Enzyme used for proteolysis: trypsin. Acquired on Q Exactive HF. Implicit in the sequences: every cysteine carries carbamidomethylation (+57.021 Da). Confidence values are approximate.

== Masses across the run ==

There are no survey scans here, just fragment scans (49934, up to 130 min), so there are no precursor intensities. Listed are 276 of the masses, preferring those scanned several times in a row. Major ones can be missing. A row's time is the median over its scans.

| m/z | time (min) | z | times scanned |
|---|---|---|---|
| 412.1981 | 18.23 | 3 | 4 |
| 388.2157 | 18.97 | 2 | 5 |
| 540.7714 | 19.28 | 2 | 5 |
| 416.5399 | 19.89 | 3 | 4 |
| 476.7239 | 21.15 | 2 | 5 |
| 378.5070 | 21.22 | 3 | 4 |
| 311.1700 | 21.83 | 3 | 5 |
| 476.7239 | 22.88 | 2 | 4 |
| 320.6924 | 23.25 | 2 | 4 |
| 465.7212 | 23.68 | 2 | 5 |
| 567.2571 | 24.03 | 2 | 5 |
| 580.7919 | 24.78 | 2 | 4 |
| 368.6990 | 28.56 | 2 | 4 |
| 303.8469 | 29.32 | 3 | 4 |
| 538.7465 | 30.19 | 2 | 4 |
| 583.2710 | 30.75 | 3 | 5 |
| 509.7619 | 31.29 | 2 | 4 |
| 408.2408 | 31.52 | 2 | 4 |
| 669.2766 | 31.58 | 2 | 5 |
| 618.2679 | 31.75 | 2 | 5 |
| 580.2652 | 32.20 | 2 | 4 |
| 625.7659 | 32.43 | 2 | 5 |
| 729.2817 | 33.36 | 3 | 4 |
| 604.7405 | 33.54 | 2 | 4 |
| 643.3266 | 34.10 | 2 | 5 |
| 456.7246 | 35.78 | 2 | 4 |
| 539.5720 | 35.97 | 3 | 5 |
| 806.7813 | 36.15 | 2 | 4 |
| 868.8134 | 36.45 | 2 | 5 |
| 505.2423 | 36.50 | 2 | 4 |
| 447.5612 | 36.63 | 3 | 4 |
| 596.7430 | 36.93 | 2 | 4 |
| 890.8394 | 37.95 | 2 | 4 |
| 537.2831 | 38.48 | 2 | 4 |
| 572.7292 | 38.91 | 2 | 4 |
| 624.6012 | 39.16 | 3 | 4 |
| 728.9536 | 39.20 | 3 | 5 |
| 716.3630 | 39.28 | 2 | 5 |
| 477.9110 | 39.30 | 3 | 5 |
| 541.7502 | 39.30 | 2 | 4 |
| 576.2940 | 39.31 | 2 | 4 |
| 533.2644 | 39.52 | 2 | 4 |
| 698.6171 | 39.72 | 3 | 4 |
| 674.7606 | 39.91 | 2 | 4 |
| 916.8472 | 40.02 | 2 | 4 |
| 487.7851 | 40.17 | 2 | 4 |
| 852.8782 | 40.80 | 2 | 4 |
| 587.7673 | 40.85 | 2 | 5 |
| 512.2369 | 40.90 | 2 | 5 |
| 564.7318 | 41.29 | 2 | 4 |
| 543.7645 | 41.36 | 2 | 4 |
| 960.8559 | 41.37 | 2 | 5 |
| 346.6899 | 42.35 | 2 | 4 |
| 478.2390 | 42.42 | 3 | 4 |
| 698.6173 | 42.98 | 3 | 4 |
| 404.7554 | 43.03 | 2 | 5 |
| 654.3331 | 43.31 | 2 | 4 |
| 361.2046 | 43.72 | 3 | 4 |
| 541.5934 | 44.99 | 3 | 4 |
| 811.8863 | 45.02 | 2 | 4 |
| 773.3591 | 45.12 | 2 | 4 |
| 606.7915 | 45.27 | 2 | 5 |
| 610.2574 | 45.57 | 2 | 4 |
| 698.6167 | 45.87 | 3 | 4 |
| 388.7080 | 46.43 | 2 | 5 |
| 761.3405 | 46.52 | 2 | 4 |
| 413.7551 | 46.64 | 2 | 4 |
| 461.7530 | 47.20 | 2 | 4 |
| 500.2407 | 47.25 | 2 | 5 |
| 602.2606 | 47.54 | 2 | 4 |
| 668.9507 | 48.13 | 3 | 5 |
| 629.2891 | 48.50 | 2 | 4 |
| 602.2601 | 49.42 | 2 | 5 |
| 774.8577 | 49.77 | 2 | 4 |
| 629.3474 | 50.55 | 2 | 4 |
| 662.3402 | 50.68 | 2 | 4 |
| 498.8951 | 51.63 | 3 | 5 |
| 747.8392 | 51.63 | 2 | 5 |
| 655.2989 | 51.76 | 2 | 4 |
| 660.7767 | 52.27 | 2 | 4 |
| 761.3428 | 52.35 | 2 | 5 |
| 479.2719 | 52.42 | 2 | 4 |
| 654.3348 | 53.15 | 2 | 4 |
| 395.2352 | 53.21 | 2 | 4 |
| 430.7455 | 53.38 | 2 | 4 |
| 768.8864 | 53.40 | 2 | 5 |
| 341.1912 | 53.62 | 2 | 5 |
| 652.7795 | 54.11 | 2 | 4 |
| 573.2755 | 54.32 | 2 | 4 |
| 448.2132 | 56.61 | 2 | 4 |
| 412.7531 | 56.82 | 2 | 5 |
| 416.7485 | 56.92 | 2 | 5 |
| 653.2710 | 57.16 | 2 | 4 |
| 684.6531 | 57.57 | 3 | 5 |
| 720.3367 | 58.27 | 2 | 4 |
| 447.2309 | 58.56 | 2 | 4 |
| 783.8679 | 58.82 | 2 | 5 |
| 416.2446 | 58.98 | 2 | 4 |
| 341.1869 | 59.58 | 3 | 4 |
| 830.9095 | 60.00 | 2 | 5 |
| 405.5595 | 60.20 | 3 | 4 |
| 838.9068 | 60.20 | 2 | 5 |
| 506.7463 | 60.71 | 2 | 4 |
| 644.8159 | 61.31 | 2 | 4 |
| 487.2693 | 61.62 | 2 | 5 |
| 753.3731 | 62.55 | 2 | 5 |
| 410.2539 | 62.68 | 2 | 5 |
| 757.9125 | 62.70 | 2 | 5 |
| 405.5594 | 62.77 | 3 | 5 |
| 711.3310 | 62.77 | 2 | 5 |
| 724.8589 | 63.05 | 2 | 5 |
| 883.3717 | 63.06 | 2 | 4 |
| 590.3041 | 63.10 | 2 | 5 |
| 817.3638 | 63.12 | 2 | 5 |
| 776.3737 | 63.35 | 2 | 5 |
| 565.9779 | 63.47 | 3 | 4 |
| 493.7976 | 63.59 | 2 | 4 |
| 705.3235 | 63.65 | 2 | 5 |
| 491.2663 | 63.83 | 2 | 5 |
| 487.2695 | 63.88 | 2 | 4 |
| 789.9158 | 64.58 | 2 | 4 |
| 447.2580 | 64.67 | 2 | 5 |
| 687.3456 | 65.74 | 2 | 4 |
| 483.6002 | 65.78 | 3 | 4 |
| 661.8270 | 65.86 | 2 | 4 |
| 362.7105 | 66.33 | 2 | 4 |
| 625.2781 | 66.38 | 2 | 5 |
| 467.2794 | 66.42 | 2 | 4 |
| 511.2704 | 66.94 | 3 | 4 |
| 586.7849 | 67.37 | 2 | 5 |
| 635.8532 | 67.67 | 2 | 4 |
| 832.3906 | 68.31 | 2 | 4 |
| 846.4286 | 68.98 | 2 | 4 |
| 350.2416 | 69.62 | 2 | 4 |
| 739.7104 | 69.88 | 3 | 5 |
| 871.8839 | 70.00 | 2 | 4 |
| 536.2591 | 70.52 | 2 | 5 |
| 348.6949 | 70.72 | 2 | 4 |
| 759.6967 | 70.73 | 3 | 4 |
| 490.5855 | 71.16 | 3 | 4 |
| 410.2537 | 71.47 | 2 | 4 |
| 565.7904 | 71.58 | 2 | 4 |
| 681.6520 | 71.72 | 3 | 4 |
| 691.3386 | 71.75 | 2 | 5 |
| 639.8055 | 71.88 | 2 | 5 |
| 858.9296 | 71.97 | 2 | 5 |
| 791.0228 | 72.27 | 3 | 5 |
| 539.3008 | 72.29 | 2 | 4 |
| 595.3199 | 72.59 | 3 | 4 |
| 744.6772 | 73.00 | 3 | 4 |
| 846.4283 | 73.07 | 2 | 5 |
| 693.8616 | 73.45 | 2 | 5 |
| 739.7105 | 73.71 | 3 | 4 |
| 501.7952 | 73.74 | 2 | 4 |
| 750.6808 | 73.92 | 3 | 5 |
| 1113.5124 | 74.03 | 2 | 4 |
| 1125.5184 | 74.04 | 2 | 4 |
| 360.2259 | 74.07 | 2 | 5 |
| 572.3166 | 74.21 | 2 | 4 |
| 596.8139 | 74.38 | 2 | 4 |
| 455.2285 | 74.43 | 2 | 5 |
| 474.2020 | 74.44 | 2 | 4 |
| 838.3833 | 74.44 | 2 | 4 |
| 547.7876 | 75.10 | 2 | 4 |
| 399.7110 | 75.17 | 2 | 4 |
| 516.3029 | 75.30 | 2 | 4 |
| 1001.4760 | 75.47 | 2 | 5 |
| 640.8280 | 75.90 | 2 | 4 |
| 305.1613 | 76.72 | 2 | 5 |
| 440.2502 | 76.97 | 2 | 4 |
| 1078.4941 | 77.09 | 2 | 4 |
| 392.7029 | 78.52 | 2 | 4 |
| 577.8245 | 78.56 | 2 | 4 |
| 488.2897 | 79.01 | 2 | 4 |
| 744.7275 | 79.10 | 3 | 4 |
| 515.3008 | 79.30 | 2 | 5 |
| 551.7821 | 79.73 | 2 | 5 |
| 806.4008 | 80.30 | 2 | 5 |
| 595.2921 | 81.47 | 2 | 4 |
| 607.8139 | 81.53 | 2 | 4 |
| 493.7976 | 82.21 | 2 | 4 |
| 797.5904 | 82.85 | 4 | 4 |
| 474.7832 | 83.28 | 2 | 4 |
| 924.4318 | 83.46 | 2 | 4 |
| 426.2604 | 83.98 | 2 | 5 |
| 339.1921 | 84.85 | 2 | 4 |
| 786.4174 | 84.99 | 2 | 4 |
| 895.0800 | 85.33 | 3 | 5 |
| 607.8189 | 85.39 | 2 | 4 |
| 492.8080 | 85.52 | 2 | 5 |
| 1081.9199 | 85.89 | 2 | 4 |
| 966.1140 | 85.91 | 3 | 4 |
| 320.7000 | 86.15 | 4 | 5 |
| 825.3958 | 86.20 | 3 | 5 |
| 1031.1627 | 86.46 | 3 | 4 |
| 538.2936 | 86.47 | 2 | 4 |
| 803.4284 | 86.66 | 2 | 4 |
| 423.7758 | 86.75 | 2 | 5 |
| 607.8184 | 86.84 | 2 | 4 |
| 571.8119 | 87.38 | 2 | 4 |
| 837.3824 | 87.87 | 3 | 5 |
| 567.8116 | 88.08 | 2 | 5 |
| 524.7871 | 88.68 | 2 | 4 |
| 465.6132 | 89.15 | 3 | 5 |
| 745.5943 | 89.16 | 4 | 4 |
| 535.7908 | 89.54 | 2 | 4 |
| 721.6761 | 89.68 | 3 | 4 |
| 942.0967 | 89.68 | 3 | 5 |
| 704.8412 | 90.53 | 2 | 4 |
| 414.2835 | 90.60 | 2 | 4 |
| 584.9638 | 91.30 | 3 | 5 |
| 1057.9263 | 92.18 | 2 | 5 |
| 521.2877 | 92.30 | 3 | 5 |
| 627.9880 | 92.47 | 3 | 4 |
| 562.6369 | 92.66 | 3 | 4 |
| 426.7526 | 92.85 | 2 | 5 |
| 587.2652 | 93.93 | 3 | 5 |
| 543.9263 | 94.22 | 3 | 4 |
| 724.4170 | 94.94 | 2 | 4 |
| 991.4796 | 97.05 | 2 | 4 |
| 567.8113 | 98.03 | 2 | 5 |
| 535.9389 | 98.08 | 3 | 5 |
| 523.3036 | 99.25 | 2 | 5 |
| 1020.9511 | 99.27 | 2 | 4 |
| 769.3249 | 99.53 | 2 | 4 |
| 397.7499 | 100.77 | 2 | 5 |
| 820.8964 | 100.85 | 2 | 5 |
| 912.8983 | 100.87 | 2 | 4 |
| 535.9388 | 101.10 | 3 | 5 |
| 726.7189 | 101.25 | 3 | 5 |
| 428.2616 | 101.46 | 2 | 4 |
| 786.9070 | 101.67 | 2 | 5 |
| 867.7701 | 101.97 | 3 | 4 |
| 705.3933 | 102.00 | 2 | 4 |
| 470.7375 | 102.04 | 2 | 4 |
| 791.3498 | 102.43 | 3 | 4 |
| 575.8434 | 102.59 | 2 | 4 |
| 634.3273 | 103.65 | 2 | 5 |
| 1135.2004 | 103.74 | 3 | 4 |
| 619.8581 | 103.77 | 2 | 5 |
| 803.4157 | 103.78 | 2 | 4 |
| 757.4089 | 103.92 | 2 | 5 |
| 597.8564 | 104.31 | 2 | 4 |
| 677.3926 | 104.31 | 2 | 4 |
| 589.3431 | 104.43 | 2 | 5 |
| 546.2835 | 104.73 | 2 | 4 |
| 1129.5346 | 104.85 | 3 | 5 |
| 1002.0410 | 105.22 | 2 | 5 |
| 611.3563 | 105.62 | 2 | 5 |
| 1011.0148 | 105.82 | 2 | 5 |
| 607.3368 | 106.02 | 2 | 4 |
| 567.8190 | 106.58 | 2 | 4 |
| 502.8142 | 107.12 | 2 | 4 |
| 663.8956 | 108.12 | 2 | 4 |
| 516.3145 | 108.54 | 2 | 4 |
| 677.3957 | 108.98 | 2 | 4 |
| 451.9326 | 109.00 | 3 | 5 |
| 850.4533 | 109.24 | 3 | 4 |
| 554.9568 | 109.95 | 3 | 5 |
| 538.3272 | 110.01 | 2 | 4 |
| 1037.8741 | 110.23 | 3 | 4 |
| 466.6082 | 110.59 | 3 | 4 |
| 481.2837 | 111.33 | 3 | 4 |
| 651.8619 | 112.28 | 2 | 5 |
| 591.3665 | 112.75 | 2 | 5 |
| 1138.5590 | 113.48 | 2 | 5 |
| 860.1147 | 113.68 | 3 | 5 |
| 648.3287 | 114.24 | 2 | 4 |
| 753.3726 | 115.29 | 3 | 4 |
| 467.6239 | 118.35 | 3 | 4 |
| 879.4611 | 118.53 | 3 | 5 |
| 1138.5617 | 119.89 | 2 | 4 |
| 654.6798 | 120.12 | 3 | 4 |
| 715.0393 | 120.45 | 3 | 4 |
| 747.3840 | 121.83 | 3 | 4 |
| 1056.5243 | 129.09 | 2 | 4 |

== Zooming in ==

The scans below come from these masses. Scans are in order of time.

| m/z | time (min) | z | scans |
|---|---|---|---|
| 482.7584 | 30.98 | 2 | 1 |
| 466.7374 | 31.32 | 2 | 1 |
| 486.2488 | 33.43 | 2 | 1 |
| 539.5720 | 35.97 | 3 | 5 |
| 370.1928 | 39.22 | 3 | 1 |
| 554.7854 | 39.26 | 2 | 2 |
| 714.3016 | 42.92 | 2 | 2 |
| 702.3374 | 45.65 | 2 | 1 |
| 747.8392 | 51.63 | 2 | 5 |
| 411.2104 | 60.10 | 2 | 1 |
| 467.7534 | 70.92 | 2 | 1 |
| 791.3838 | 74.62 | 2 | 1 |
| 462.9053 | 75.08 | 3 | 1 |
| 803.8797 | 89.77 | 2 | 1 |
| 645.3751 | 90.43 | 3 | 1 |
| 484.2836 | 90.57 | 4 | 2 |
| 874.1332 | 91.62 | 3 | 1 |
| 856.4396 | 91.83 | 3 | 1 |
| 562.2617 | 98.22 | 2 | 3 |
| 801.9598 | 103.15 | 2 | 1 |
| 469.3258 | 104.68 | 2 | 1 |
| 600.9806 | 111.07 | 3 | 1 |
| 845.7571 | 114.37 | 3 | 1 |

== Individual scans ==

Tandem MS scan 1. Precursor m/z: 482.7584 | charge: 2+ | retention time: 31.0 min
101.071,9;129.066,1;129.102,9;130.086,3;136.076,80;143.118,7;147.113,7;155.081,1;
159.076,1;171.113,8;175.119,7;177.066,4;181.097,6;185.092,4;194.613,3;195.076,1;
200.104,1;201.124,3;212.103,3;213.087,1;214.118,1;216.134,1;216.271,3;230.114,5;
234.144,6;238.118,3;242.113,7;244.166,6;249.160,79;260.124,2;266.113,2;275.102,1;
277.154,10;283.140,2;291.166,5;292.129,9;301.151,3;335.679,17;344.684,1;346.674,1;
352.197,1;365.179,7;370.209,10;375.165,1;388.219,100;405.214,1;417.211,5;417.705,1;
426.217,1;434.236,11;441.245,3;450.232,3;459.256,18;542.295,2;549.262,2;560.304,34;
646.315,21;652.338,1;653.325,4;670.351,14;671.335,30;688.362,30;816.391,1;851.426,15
Best hit: LYQTAPGSK (confident)
Ion assignments:
388.22 y4
136.08 imm. Y
249.16 a2
560.30 y6
671.34 y7-NH3
688.36 y7
459.26 y5
335.68 y7-H2O++
851.43 y8
670.35 y7-H2O
277.15 b2
370.21 y4-H2O
129.10 y1-H2O
101.07 imm. Q
292.13 YQ internal
147.11 y1
242.11 PGS internal
234.14 y2
291.17 y3
417.21 y8-H2O++
230.11 QT internal
441.25 y5-H2O
212.10 QT-H2O internal
130.09 y1-NH3
194.61 y4++
301.15 QTA internal
283.14 QTA-H2O internal
542.30 y6-H2O
216.13 y2-H2O
344.68 y7++
426.22 y8++
155.08 PG internal
405.21 b3
417.71 y8-NH3++

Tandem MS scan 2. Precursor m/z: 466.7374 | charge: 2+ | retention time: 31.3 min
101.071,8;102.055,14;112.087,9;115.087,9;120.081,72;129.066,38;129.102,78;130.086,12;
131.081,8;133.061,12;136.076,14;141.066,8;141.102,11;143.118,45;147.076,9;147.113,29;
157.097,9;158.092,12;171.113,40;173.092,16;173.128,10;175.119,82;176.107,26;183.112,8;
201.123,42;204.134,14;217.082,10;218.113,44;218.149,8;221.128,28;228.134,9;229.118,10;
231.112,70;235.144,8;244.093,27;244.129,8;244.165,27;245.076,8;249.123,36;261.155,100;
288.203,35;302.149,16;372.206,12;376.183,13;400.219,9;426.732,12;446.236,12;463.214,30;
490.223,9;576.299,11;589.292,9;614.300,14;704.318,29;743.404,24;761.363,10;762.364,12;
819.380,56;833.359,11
Best hit: LGGELSN[Deamidated]NK (fairly confident)
Ion assignments:
261.16 y2
129.10 y1-H2O
819.38 y8
143.12 a2
171.11 b2
463.21 y4
147.11 y1
244.09 GGE internal
102.06 imm. E
376.18 y3
762.36 y7
130.09 y1-NH3
576.30 y5
228.13 b3
244.13 y2-NH3

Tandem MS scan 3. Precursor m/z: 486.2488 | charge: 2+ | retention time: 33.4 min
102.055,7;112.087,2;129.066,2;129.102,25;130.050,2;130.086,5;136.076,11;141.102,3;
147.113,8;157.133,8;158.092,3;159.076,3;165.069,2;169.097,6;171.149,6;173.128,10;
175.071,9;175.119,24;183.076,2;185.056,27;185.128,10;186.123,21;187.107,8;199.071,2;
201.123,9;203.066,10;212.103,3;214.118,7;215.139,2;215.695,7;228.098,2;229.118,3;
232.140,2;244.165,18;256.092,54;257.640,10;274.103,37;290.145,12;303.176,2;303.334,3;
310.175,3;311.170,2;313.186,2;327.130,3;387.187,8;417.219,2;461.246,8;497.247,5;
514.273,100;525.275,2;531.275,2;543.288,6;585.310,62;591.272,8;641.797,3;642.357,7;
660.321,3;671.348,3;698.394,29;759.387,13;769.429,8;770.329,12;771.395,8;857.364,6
Best hit: DSALAPNAGR (confident)
Ion assignments:
514.27 y5
585.31 y6
256.09 b3-H2O
274.10 b3
698.39 y7
185.06 b2-H2O
175.12 y1
257.64 y5++
185.13 AL internal
203.07 b2
175.07 a2
387.19 b4
769.43 y8
157.13 AL-CO internal
169.10 AP internal
497.25 y5-NH3
141.10 AP-CO internal
158.09 y1-NH3
212.10 PN internal
159.08 SA internal
112.09 imm. R-NH3
417.22 y4
232.14 y2
129.07 AG internal
303.18 y3

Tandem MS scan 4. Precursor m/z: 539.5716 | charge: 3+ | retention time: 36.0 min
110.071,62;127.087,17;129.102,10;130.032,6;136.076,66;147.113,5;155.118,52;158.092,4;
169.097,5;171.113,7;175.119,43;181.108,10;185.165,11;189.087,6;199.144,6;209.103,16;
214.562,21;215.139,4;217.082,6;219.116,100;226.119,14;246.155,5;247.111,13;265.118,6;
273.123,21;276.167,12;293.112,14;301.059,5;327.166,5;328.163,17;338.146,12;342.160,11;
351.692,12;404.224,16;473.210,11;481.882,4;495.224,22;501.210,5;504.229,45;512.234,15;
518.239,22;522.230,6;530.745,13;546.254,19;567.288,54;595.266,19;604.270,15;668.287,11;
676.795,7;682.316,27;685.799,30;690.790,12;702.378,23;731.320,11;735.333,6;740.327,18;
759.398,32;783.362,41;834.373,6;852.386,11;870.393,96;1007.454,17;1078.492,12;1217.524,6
Best hit: M[Oxidation]VYEAHSTDYQTR (confident)
Ion assignments:
219.12 a2
870.39 y7
136.08 imm. Y
110.07 imm. H
567.29 y4
504.23 y8++
175.12 y1
783.36 y6
685.80 y11++
682.32 y5
518.24 precursor-CH4SO+++
495.22 y8-H2O++
595.27 y10-H2O++
546.25 b5-CH4SO
1007.45 y8
209.10 AH internal
404.22 y3
604.27 y10++
293.11 YE internal
530.75 y9-H2O++
247.11 b2
338.15 EAH internal
276.17 y2
1078.49 y9
852.39 y7-H2O
181.11 AH-CO internal
676.80 y11-H2O++
265.12 YE-CO internal
217.08 TD internal
735.33 y12++
189.09 ST internal
501.21 YEAH internal
158.09 y1-NH3

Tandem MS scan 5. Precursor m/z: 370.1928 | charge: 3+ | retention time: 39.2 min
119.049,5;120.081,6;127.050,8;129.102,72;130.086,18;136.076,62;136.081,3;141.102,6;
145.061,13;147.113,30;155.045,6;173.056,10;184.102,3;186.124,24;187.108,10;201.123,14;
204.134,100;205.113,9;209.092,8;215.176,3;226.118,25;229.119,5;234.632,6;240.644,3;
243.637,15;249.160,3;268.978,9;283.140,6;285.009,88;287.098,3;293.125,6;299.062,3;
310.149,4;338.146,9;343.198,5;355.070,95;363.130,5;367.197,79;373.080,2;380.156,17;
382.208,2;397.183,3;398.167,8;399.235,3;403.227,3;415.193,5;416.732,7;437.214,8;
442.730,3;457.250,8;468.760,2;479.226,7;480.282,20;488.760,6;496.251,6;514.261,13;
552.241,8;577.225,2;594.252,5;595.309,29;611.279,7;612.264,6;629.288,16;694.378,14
Best hit: DGNKVDLYGK (confident)
Ion assignments:
204.13 y2
367.20 y3
129.10 y1-H2O
136.08 imm. Y
147.11 y1
595.31 y5
186.12 y2-H2O
480.28 y4
130.09 y1-NH3
629.29 b6
694.38 y6
201.12 DL-CO internal
514.26 b5
145.06 a2
173.06 b2
187.11 y2-NH3
398.17 b4-NH3
611.28 b6-H2O
496.25 b5-H2O
488.76 y9-NH3++
155.05 b2-H2O
612.26 b6-NH3
343.20 KVD internal
415.19 b4
229.12 DL internal
240.64 y4++
287.10 b3
397.18 b4-H2O
184.10 y3++
399.24 GNKV internal
403.23 y7-NH3++
468.76 y8++

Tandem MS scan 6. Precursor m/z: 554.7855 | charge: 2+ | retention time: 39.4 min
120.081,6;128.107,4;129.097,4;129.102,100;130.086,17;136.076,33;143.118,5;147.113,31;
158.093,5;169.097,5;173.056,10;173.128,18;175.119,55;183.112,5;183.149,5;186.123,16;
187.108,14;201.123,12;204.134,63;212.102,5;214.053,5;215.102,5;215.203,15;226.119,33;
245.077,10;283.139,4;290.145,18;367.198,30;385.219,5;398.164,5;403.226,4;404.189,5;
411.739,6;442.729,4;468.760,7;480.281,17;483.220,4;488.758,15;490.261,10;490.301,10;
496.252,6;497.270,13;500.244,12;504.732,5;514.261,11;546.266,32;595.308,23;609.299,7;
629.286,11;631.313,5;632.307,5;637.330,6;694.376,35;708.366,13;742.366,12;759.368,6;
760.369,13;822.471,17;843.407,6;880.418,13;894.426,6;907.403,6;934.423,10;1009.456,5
The same neutral mass as scan 5, in a different charge state and at about the same time. Shared peaks include that scan's b6, y1, y2, y3, y4, y5, y6 and y8++.
Best hit: DGNKVDLYGK (confident)
Ion assignments:
129.10 y1-H2O
204.13 y2
694.38 y6
136.08 imm. Y
546.27 precursor-NH3++
147.11 y1
367.20 y3
595.31 y5
480.28 y4
130.09 y1-NH3
822.47 y7
186.12 y2-H2O
488.76 y9-NH3++
187.11 y2-NH3
497.27 y9++
742.37 b7
514.26 b5
629.29 b6
173.06 b2
468.76 y8++
496.25 b5-H2O
411.74 y7++
215.10 VD internal
398.16 b4-NH3
403.23 y7-NH3++

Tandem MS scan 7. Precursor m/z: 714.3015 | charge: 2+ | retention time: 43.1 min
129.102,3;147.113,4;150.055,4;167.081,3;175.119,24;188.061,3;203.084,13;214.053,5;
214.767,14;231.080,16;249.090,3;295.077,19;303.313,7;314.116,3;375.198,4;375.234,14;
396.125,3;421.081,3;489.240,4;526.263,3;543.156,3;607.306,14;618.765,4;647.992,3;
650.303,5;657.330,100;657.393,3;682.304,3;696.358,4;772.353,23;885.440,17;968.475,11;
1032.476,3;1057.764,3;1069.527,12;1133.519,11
Best hit: MM[Dioxidation]TM[Oxidation]LDPANAER (tentative); M[Dioxidation]MTM[Oxidation]LDPANAER (doubtful)
Ion assignments (best match):
657.33 y6
175.12 y1
772.35 y7
295.08 b2
885.44 y8
231.08 TM[Oxidation]-H2O internal
1069.53 y10-CH4SO
968.48 y9-CH4SO
1133.52 y10
375.20 y3
489.24 y4
543.16 b4
682.30 precursor-CH4SO++
249.09 TM[Oxidation] internal
1032.48 y9
396.13 b3

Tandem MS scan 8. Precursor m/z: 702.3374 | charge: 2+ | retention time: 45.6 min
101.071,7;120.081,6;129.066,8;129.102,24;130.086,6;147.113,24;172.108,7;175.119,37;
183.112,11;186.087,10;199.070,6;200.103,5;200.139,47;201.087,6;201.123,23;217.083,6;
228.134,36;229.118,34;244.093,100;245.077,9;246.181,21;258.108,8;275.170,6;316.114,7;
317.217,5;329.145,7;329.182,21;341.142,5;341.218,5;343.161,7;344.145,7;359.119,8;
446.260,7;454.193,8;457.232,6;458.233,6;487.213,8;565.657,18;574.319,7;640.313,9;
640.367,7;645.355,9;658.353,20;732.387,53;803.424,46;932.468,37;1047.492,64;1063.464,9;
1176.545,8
Best hit: AGDLDEASAQEAVK (confident)
Ion assignments:
244.09 b3
1047.49 y10
732.39 y7
803.42 y8
932.47 y9
229.12 DL internal
129.10 y1-H2O
147.11 y1
201.12 DL-CO internal
246.18 y2
645.36 y6
245.08 DE internal
454.19 b5-H2O
258.11 QE internal
129.07 b2
574.32 y5
446.26 y4
172.11 AQ-CO internal
316.11 DEA internal
329.15 AQE internal
344.15 DLD internal
101.07 a2
130.09 y1-NH3
201.09 EA internal
217.08 DE-CO internal
200.10 AQ internal
317.22 y3

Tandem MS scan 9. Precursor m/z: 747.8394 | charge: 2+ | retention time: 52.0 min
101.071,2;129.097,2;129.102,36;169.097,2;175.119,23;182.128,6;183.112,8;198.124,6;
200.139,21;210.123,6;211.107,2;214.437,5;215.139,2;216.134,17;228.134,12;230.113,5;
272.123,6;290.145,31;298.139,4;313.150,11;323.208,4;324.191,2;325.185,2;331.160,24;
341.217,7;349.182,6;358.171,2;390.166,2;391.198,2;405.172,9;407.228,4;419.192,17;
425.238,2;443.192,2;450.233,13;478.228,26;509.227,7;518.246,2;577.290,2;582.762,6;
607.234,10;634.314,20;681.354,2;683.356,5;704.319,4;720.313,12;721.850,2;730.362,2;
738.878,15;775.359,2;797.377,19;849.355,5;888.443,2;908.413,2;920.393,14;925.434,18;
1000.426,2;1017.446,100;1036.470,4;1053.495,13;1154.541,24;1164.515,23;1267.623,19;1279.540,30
Best hit: SKDFPAEISDDDR (confident)
Ion assignments:
1017.45 y9
290.15 y2
1279.54 y11
478.23 b4
331.16 b3
1164.52 y10
175.12 y1
216.13 b2
920.39 y8
450.23 a4
720.31 y6
313.15 b3-H2O
607.23 y5
405.17 y3
509.23 y9++
582.76 y10++
198.12 b2-H2O
849.36 y7
704.32 y12++
298.14 PAE internal
775.36 b7
391.20 KDF internal
1000.43 y9-NH3
169.10 PA internal
888.44 b8

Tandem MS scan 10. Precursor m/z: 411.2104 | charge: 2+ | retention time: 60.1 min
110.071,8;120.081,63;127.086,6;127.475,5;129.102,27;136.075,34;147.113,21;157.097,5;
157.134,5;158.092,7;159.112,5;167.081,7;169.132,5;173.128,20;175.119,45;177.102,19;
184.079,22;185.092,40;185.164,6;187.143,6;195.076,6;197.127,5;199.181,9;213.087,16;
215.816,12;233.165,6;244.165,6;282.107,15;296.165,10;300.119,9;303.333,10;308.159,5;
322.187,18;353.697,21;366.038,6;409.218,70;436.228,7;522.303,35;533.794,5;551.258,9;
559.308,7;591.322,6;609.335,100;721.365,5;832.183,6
Best hit: DPSLSFR (confident)
Ion assignments:
609.34 y5
409.22 y3
120.08 imm. F
175.12 y1
185.09 a2
522.30 y4
353.70 y6++
322.19 y2
213.09 b2
282.11 b3-H2O
296.17 y5-H2O++
300.12 b3
158.09 y1-NH3
591.32 y5-H2O
195.08 b2-H2O

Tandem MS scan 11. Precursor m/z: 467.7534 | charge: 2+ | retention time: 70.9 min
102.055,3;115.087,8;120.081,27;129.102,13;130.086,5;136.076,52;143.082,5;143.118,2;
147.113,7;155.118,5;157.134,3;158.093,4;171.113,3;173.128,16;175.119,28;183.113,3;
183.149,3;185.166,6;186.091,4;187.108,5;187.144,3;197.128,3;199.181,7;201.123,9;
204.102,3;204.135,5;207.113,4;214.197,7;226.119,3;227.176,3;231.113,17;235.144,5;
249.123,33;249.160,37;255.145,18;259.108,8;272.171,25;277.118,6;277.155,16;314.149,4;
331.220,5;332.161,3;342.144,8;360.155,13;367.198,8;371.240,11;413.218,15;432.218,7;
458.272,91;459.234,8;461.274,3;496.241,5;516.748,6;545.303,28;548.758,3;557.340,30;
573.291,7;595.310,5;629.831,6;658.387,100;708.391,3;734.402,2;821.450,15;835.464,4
Best hit: EFTVSVPR (confident)
Ion assignments:
658.39 y6
458.27 y4
249.12 a2
557.34 y5
175.12 y1
120.08 imm. F
272.17 y2
255.15 y2-NH3
173.13 TV-CO internal
360.16 b3-H2O
371.24 y3
201.12 TV internal
259.11 b2-H2O
277.12 b2
187.11 VS internal
158.09 y1-NH3
102.06 a1
183.11 TV-H2O internal
197.13 VP internal

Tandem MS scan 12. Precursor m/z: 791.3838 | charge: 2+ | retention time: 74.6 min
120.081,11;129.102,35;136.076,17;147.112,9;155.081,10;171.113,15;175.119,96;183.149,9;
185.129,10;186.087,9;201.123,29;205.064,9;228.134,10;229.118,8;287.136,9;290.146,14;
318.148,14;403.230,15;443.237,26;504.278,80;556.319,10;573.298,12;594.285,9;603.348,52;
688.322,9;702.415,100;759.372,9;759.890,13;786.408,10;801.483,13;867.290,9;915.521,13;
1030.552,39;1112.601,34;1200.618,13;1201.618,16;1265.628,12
Best hit: LGM[Oxidation]SM[Oxidation]DNVVVTLDR (confident)
Ion assignments:
702.42 y6
175.12 y1
504.28 y4
603.35 y5
1030.55 y9
201.12 VT internal
1201.62 y11-CH4SO isotope
403.23 y3
171.11 b2
290.15 y2
318.15 b3
1200.62 y11-CH4SO
801.48 y7
915.52 y8
205.06 GM[Oxidation] internal
229.12 LD internal

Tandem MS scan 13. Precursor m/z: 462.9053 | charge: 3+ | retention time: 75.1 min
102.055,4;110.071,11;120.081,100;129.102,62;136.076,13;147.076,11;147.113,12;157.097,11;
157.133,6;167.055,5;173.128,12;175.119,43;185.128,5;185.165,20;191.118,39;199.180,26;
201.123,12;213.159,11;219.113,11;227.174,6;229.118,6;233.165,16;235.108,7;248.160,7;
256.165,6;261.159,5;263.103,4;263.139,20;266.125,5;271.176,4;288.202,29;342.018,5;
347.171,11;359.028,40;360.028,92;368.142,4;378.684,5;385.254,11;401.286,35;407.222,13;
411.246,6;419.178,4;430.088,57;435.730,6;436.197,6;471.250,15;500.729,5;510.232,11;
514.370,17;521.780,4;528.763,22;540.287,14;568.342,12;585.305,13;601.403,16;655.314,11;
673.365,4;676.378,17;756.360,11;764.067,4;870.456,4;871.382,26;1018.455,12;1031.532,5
Best hit: GVVLFDTDEHVR (confident)
Ion assignments:
120.08 imm. F
129.10 a2
175.12 y1
871.38 y7
540.29 y4
1018.46 y8
756.36 y6
110.07 imm. H
157.10 b2
655.31 y5
411.25 y3
256.17 b3
436.20 y7++
378.68 y6++
500.73 y8-H2O++
102.06 imm. E

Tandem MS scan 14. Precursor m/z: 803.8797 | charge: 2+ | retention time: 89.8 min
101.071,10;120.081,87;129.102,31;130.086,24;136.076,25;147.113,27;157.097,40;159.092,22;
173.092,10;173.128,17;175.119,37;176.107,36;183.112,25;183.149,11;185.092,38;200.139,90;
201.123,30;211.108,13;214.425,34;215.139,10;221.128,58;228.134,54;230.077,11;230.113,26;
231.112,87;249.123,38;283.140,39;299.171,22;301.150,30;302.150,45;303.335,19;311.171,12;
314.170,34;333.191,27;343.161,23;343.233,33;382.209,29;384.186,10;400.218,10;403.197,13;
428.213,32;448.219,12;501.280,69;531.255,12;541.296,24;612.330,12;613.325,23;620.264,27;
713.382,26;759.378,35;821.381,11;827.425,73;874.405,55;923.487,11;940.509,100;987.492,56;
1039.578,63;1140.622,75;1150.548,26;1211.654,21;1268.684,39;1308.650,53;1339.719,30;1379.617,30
Best hit: NLDNYLDSGNPAWK (confident)
Ion assignments:
200.14 a2
501.28 y4
987.49 y9
874.41 y8
228.13 b2
283.14 NPA internal
759.38 y7
129.10 y1-H2O
1379.62 y12
333.19 y2
147.11 y1
620.26 b5
1150.55 y10
136.08 imm. Y
130.09 y1-NH3
343.16 b3
159.09 imm. W
211.11 b2-NH3

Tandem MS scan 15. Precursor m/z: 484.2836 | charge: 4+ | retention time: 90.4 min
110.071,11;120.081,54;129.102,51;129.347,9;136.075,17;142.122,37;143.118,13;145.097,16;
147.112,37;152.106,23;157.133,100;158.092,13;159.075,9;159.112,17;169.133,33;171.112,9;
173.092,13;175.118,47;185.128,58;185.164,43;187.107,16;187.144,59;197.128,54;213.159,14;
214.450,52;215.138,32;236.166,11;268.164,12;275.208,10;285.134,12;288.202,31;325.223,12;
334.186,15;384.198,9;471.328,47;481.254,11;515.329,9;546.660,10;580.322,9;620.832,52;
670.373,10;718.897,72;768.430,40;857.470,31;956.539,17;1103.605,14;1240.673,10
Best hit: LTAIVPVHFVGED[Methyl]APVKK (tentative); LTAIVPVHFVGE[Methyl]DAPVKK (doubtful)
Ion assignments (best match):
157.13 AI-CO internal
718.90 y13++
187.14 a2
185.13 AI internal
120.08 imm. F
197.13 b2-H2O
620.83 y11++
129.10 y1-H2O
471.33 y4
185.16 IV-CO internal
768.43 y14++
147.11 y1
215.14 b2
857.47 y8
956.54 y9
145.10 TA-CO internal
334.19 PVH internal
1103.61 y10
213.16 IV internal
173.09 TA internal
268.16 b3-H2O
285.13 HF internal
325.22 PVK internal
481.25 PVHF internal
110.07 imm. H
236.17 y4++
670.37 y12++
275.21 y2
1240.67 y11
580.32 PVHFV internal

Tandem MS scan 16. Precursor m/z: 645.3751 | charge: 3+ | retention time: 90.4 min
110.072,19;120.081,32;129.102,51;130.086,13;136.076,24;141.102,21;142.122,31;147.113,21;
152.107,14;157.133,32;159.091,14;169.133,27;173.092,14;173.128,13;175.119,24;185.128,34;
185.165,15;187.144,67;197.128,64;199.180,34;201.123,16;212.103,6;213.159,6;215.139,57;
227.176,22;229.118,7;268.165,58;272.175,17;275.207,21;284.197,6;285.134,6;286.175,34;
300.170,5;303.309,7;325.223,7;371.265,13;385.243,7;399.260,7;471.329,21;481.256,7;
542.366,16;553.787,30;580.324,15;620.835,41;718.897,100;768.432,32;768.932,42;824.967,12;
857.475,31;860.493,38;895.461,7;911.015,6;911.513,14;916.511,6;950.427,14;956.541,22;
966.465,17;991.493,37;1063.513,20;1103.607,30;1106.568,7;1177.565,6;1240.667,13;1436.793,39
Best hit: LTAIVPVHFVGED[Methyl]APVKK (tentative); LTAIVPVHFVGE[Methyl]DAPVKK (doubtful)
Ion assignments (best match):
718.90 y13++
187.14 a2
197.13 b2-H2O
268.17 b3-H2O
215.14 b2
129.10 y1-H2O
768.93 y14++ isotope
620.84 y11++
1436.79 y13
860.49 y16++
286.18 b3
185.13 AI internal
768.43 y14++
120.08 imm. F
157.13 AI-CO internal
857.48 y8
1103.61 y10
956.54 y9
471.33 y4
275.21 y2
147.11 y1
110.07 imm. H
542.37 y5
185.17 IV-CO internal
580.32 PVHFV internal
173.09 TA internal
911.51 y17++ isotope
1240.67 y11
130.09 y1-NH3
371.27 a4
824.97 y15++
325.22 PVK internal
399.26 b4
385.24 TAIV internal
481.26 PVHF internal
911.02 y17++
284.20 AIV internal
213.16 IV internal
285.13 HF internal

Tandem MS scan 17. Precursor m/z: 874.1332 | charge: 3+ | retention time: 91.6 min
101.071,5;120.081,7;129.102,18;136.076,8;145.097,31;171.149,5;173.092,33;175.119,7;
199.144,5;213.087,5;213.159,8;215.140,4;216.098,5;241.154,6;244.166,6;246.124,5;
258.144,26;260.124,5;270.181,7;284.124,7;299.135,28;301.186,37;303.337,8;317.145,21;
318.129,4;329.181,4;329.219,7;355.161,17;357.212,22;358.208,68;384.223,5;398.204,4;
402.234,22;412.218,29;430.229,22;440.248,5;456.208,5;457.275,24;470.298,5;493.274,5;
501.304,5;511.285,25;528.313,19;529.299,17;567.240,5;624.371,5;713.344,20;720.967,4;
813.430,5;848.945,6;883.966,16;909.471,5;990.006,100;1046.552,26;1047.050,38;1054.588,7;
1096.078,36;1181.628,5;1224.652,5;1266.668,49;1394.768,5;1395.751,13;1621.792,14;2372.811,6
Best hit: TASGIVLPDAATEKPDQGEVLAVGPGK (confident)
Ion assignments:
990.01 y20++
358.21 y4
1266.67 y13
1047.05 b21++
301.19 y3
1096.08 y22++
173.09 b2
145.10 a2
412.22 b5-H2O
299.14 b4-H2O
258.14 EK internal
1046.55 y21++
511.29 b6-H2O
457.28 y5
357.21 SGIV internal
402.23 a5
430.23 b5
317.15 b4
528.31 y6
129.10 y1-H2O
355.16 PDAA internal
529.30 b6
883.97 y18++
213.16 IV internal
284.12 PDA internal
270.18 GIV internal
1054.59 y11
440.25 y5-NH3
213.09 PD internal
1394.77 y14
1224.65 y25++
101.07 imm. Q
260.12 b3
624.37 b7-H2O
216.10 ASG internal
501.30 a6
456.21 PDAAT internal
329.18 ASGI internal

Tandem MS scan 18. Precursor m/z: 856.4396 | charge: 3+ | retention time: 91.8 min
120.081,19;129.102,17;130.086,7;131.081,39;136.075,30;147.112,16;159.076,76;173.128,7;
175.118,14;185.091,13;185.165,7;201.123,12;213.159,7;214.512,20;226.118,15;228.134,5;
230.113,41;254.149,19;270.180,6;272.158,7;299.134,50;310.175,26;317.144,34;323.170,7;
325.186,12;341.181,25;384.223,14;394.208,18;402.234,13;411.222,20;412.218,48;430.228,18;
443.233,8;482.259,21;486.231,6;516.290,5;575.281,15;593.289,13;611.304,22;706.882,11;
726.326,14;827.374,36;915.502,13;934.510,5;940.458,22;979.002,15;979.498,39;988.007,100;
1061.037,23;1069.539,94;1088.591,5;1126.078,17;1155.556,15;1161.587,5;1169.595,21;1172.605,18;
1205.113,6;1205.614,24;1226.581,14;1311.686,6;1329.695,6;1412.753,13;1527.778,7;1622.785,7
Best hit: SAASLYPVRPEVAANTLTDEATYK (confident)
Ion assignments:
988.01 y18++
1069.54 y19++
159.08 b2
299.13 b4-H2O
412.22 b5-H2O
230.11 b3
131.08 a2
979.50 y18-NH3++
827.37 y7
317.14 b4
136.08 imm. Y
310.18 y2
611.30 y5
940.46 y8
482.26 y4
1169.60 y21++
411.22 y3
254.15 ASL-H2O internal
430.23 b5
1126.08 y20++
129.10 y1-H2O
147.11 y1
575.28 b6-H2O
1155.56 y10
979.00 b19++
726.33 y6
1226.58 y11
593.29 b6
1412.75 b14
402.23 a5
201.12 SL internal
706.88 b14++
130.09 y1-NH3
173.13 SL-CO internal
1622.79 y15
272.16 ASL internal
1205.11 y22++
516.29 YPVR internal

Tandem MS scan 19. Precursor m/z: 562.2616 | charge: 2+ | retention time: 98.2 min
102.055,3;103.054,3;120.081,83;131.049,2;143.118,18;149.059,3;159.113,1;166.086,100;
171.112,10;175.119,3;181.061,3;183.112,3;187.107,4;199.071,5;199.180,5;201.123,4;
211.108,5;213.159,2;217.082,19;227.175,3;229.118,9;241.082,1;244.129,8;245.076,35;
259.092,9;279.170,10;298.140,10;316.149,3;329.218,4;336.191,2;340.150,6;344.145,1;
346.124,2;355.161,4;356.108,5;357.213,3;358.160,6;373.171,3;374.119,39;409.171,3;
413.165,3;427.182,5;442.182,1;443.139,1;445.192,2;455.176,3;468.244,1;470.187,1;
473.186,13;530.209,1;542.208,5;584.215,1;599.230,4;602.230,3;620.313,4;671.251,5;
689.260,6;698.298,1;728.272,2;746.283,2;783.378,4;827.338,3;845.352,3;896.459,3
Best hit: DEEVESVGLF (confident)
Ion assignments:
166.09 y1
120.08 imm. F
374.12 b3
245.08 b2
217.08 a2
143.12 GL-CO internal
473.19 b4
171.11 GL internal
279.17 y2
298.14 VES-H2O internal
229.12 EV internal
259.09 EE internal
244.13 SVG internal
689.26 b6
340.15 EEV-H2O internal
358.16 EEV internal
671.25 b6-H2O
356.11 b3-H2O
211.11 EV-H2O internal
201.12 EV-CO internal
187.11 SV internal
357.21 SVGL internal
602.23 b5
102.06 imm. E
845.35 b8
455.18 b4-H2O
316.15 VES internal
827.34 b8-H2O
373.17 ESVG internal
445.19 a4
346.12 a3
336.19 y3
241.08 EE-H2O internal
159.11 SV-CO internal
584.22 b5-H2O

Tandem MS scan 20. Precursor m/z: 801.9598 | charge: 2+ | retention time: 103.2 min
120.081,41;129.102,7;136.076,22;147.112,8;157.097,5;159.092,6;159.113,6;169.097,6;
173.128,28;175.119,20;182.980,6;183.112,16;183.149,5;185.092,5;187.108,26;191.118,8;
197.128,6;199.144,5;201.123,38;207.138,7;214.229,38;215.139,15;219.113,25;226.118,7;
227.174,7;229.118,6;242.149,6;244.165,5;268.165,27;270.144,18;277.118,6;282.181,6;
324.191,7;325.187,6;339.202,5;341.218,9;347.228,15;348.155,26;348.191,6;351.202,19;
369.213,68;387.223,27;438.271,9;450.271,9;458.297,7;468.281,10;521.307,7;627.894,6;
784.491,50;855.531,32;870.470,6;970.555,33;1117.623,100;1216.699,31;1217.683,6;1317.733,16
Best hit: VSVTVFDAPQLVTVK (confident)
Ion assignments:
1117.62 y10
369.21 b4-H2O
784.49 y7
120.08 imm. F
201.12 VT internal
970.56 y9
855.53 y8
1216.70 y11
173.13 VT-CO internal
387.22 b4
268.17 b3-H2O
187.11 b2
1317.73 y12
183.11 VT-H2O internal
347.23 y3
468.28 b5-H2O
341.22 QLV internal
438.27 PQLV internal
147.11 y1
226.12 PQ internal
129.10 y1-H2O
348.19 TVF internal
159.11 a2
169.10 b2-H2O
242.15 QL internal
339.20 PQL internal

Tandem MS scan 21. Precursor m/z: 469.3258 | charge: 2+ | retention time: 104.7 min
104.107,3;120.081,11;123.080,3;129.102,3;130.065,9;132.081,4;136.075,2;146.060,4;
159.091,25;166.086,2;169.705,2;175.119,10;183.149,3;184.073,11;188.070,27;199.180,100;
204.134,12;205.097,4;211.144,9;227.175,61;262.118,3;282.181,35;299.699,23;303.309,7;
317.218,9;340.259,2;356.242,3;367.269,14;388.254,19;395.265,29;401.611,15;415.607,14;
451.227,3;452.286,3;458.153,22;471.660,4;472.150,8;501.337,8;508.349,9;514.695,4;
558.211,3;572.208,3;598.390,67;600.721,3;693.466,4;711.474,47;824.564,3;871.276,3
Best hit: LILPLAIGK (confident)
Ion assignments:
199.18 a2
598.39 y6
227.18 b2
711.47 y7
282.18 PLA internal
395.27 LPLA internal
299.70 y6++
388.25 y4
204.13 y2
317.22 y3
211.14 LP internal
501.34 y5
129.10 y1-H2O
824.56 y8
183.15 LP-CO internal
452.29 PLAIG internal
356.24 y7++
340.26 b3

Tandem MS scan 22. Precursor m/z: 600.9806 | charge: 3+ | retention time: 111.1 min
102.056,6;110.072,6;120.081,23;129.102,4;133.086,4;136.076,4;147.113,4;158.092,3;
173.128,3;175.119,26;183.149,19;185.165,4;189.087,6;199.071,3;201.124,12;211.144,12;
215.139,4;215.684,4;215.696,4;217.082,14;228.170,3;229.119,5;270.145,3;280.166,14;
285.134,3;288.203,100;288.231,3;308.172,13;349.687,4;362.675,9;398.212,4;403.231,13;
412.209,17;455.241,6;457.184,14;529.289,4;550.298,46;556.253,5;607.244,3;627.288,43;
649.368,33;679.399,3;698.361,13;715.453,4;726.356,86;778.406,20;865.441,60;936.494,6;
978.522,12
Best hit: AVHFGDVPLSEVFDLR (confident)
Ion assignments:
288.20 y2
726.36 b7
865.44 y7
550.30 y4
627.29 b6
649.37 y5
175.12 y1
120.08 imm. F
778.41 y6
183.15 PL-CO internal
412.21 b8++
217.08 SE internal
457.18 HFGD internal
308.17 b3
698.36 a7
403.23 y3
978.52 y8
201.12 LS internal
211.14 PL internal
110.07 imm. H
102.06 imm. E
189.09 SE-CO internal
455.24 b4
936.49 b9
229.12 EV internal
529.29 y9-H2O++
158.09 y1-NH3
199.07 SE-H2O internal
285.13 HF internal
173.13 LS-CO internal

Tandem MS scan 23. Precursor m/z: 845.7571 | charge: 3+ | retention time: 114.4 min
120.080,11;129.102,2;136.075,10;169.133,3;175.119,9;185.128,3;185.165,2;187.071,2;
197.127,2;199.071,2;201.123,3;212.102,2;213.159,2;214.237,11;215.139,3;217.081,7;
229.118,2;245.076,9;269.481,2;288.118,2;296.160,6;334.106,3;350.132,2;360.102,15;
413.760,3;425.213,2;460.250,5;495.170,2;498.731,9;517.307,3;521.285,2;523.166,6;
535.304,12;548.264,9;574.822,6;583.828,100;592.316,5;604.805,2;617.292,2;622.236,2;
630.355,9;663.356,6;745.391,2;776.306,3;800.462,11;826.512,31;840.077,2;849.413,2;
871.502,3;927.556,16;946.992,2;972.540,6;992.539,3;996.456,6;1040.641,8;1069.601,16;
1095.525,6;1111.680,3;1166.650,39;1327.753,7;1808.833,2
Best hit: DEDYVTALEYGLPPTAGLGIGIDR (confident)
Ion assignments:
583.83 y12++
1166.65 y12
1069.60 y11
360.10 b3
535.30 y11++
800.46 y8
136.08 imm. Y
175.12 y1
630.36 y6
245.08 b2
217.08 a2
523.17 b4
972.54 y10
296.16 PPT internal
574.82 y12-H2O++
460.25 y4
871.50 y9
776.31 b7-H2O
201.12 VT internal
185.13 AL internal
622.24 b5
840.08 precursor-NH3+++
350.13 EYG internal
495.17 a4
229.12 ID internal

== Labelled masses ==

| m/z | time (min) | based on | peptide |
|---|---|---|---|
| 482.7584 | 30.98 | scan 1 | LYQTAPGSK |
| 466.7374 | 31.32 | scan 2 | LGGELSN[Deamidated]NK |
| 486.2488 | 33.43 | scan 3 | DSALAPNAGR |
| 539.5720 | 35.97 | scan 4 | M[Oxidation]VYEAHSTDYQTR |
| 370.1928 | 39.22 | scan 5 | DGNKVDLYGK |
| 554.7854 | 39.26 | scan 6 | DGNKVDLYGK |
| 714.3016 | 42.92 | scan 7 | MM[Dioxidation]TM[Oxidation]LDPANAER (site uncertain) |
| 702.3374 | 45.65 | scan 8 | AGDLDEASAQEAVK |
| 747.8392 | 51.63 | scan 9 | SKDFPAEISDDDR |
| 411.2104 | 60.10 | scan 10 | DPSLSFR |
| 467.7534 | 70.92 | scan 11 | EFTVSVPR |
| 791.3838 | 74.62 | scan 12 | LGM[Oxidation]SM[Oxidation]DNVVVTLDR |
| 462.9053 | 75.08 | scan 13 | GVVLFDTDEHVR |
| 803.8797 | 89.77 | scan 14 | NLDNYLDSGNPAWK |
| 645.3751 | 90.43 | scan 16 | LTAIVPVHFVGED[Methyl]APVKK (site uncertain) |
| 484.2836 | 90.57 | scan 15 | LTAIVPVHFVGED[Methyl]APVKK (site uncertain) |
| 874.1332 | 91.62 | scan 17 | TASGIVLPDAATEKPDQGEVLAVGPGK |
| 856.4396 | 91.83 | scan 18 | SAASLYPVRPEVAANTLTDEATYK |
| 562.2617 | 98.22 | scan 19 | DEEVESVGLF |
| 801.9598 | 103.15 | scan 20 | VSVTVFDAPQLVTVK |
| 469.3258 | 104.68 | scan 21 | LILPLAIGK |
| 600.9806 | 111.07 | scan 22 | AVHFGDVPLSEVFDLR |
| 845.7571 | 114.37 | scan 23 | DEDYVTALEYGLPPTAGLGIGIDR |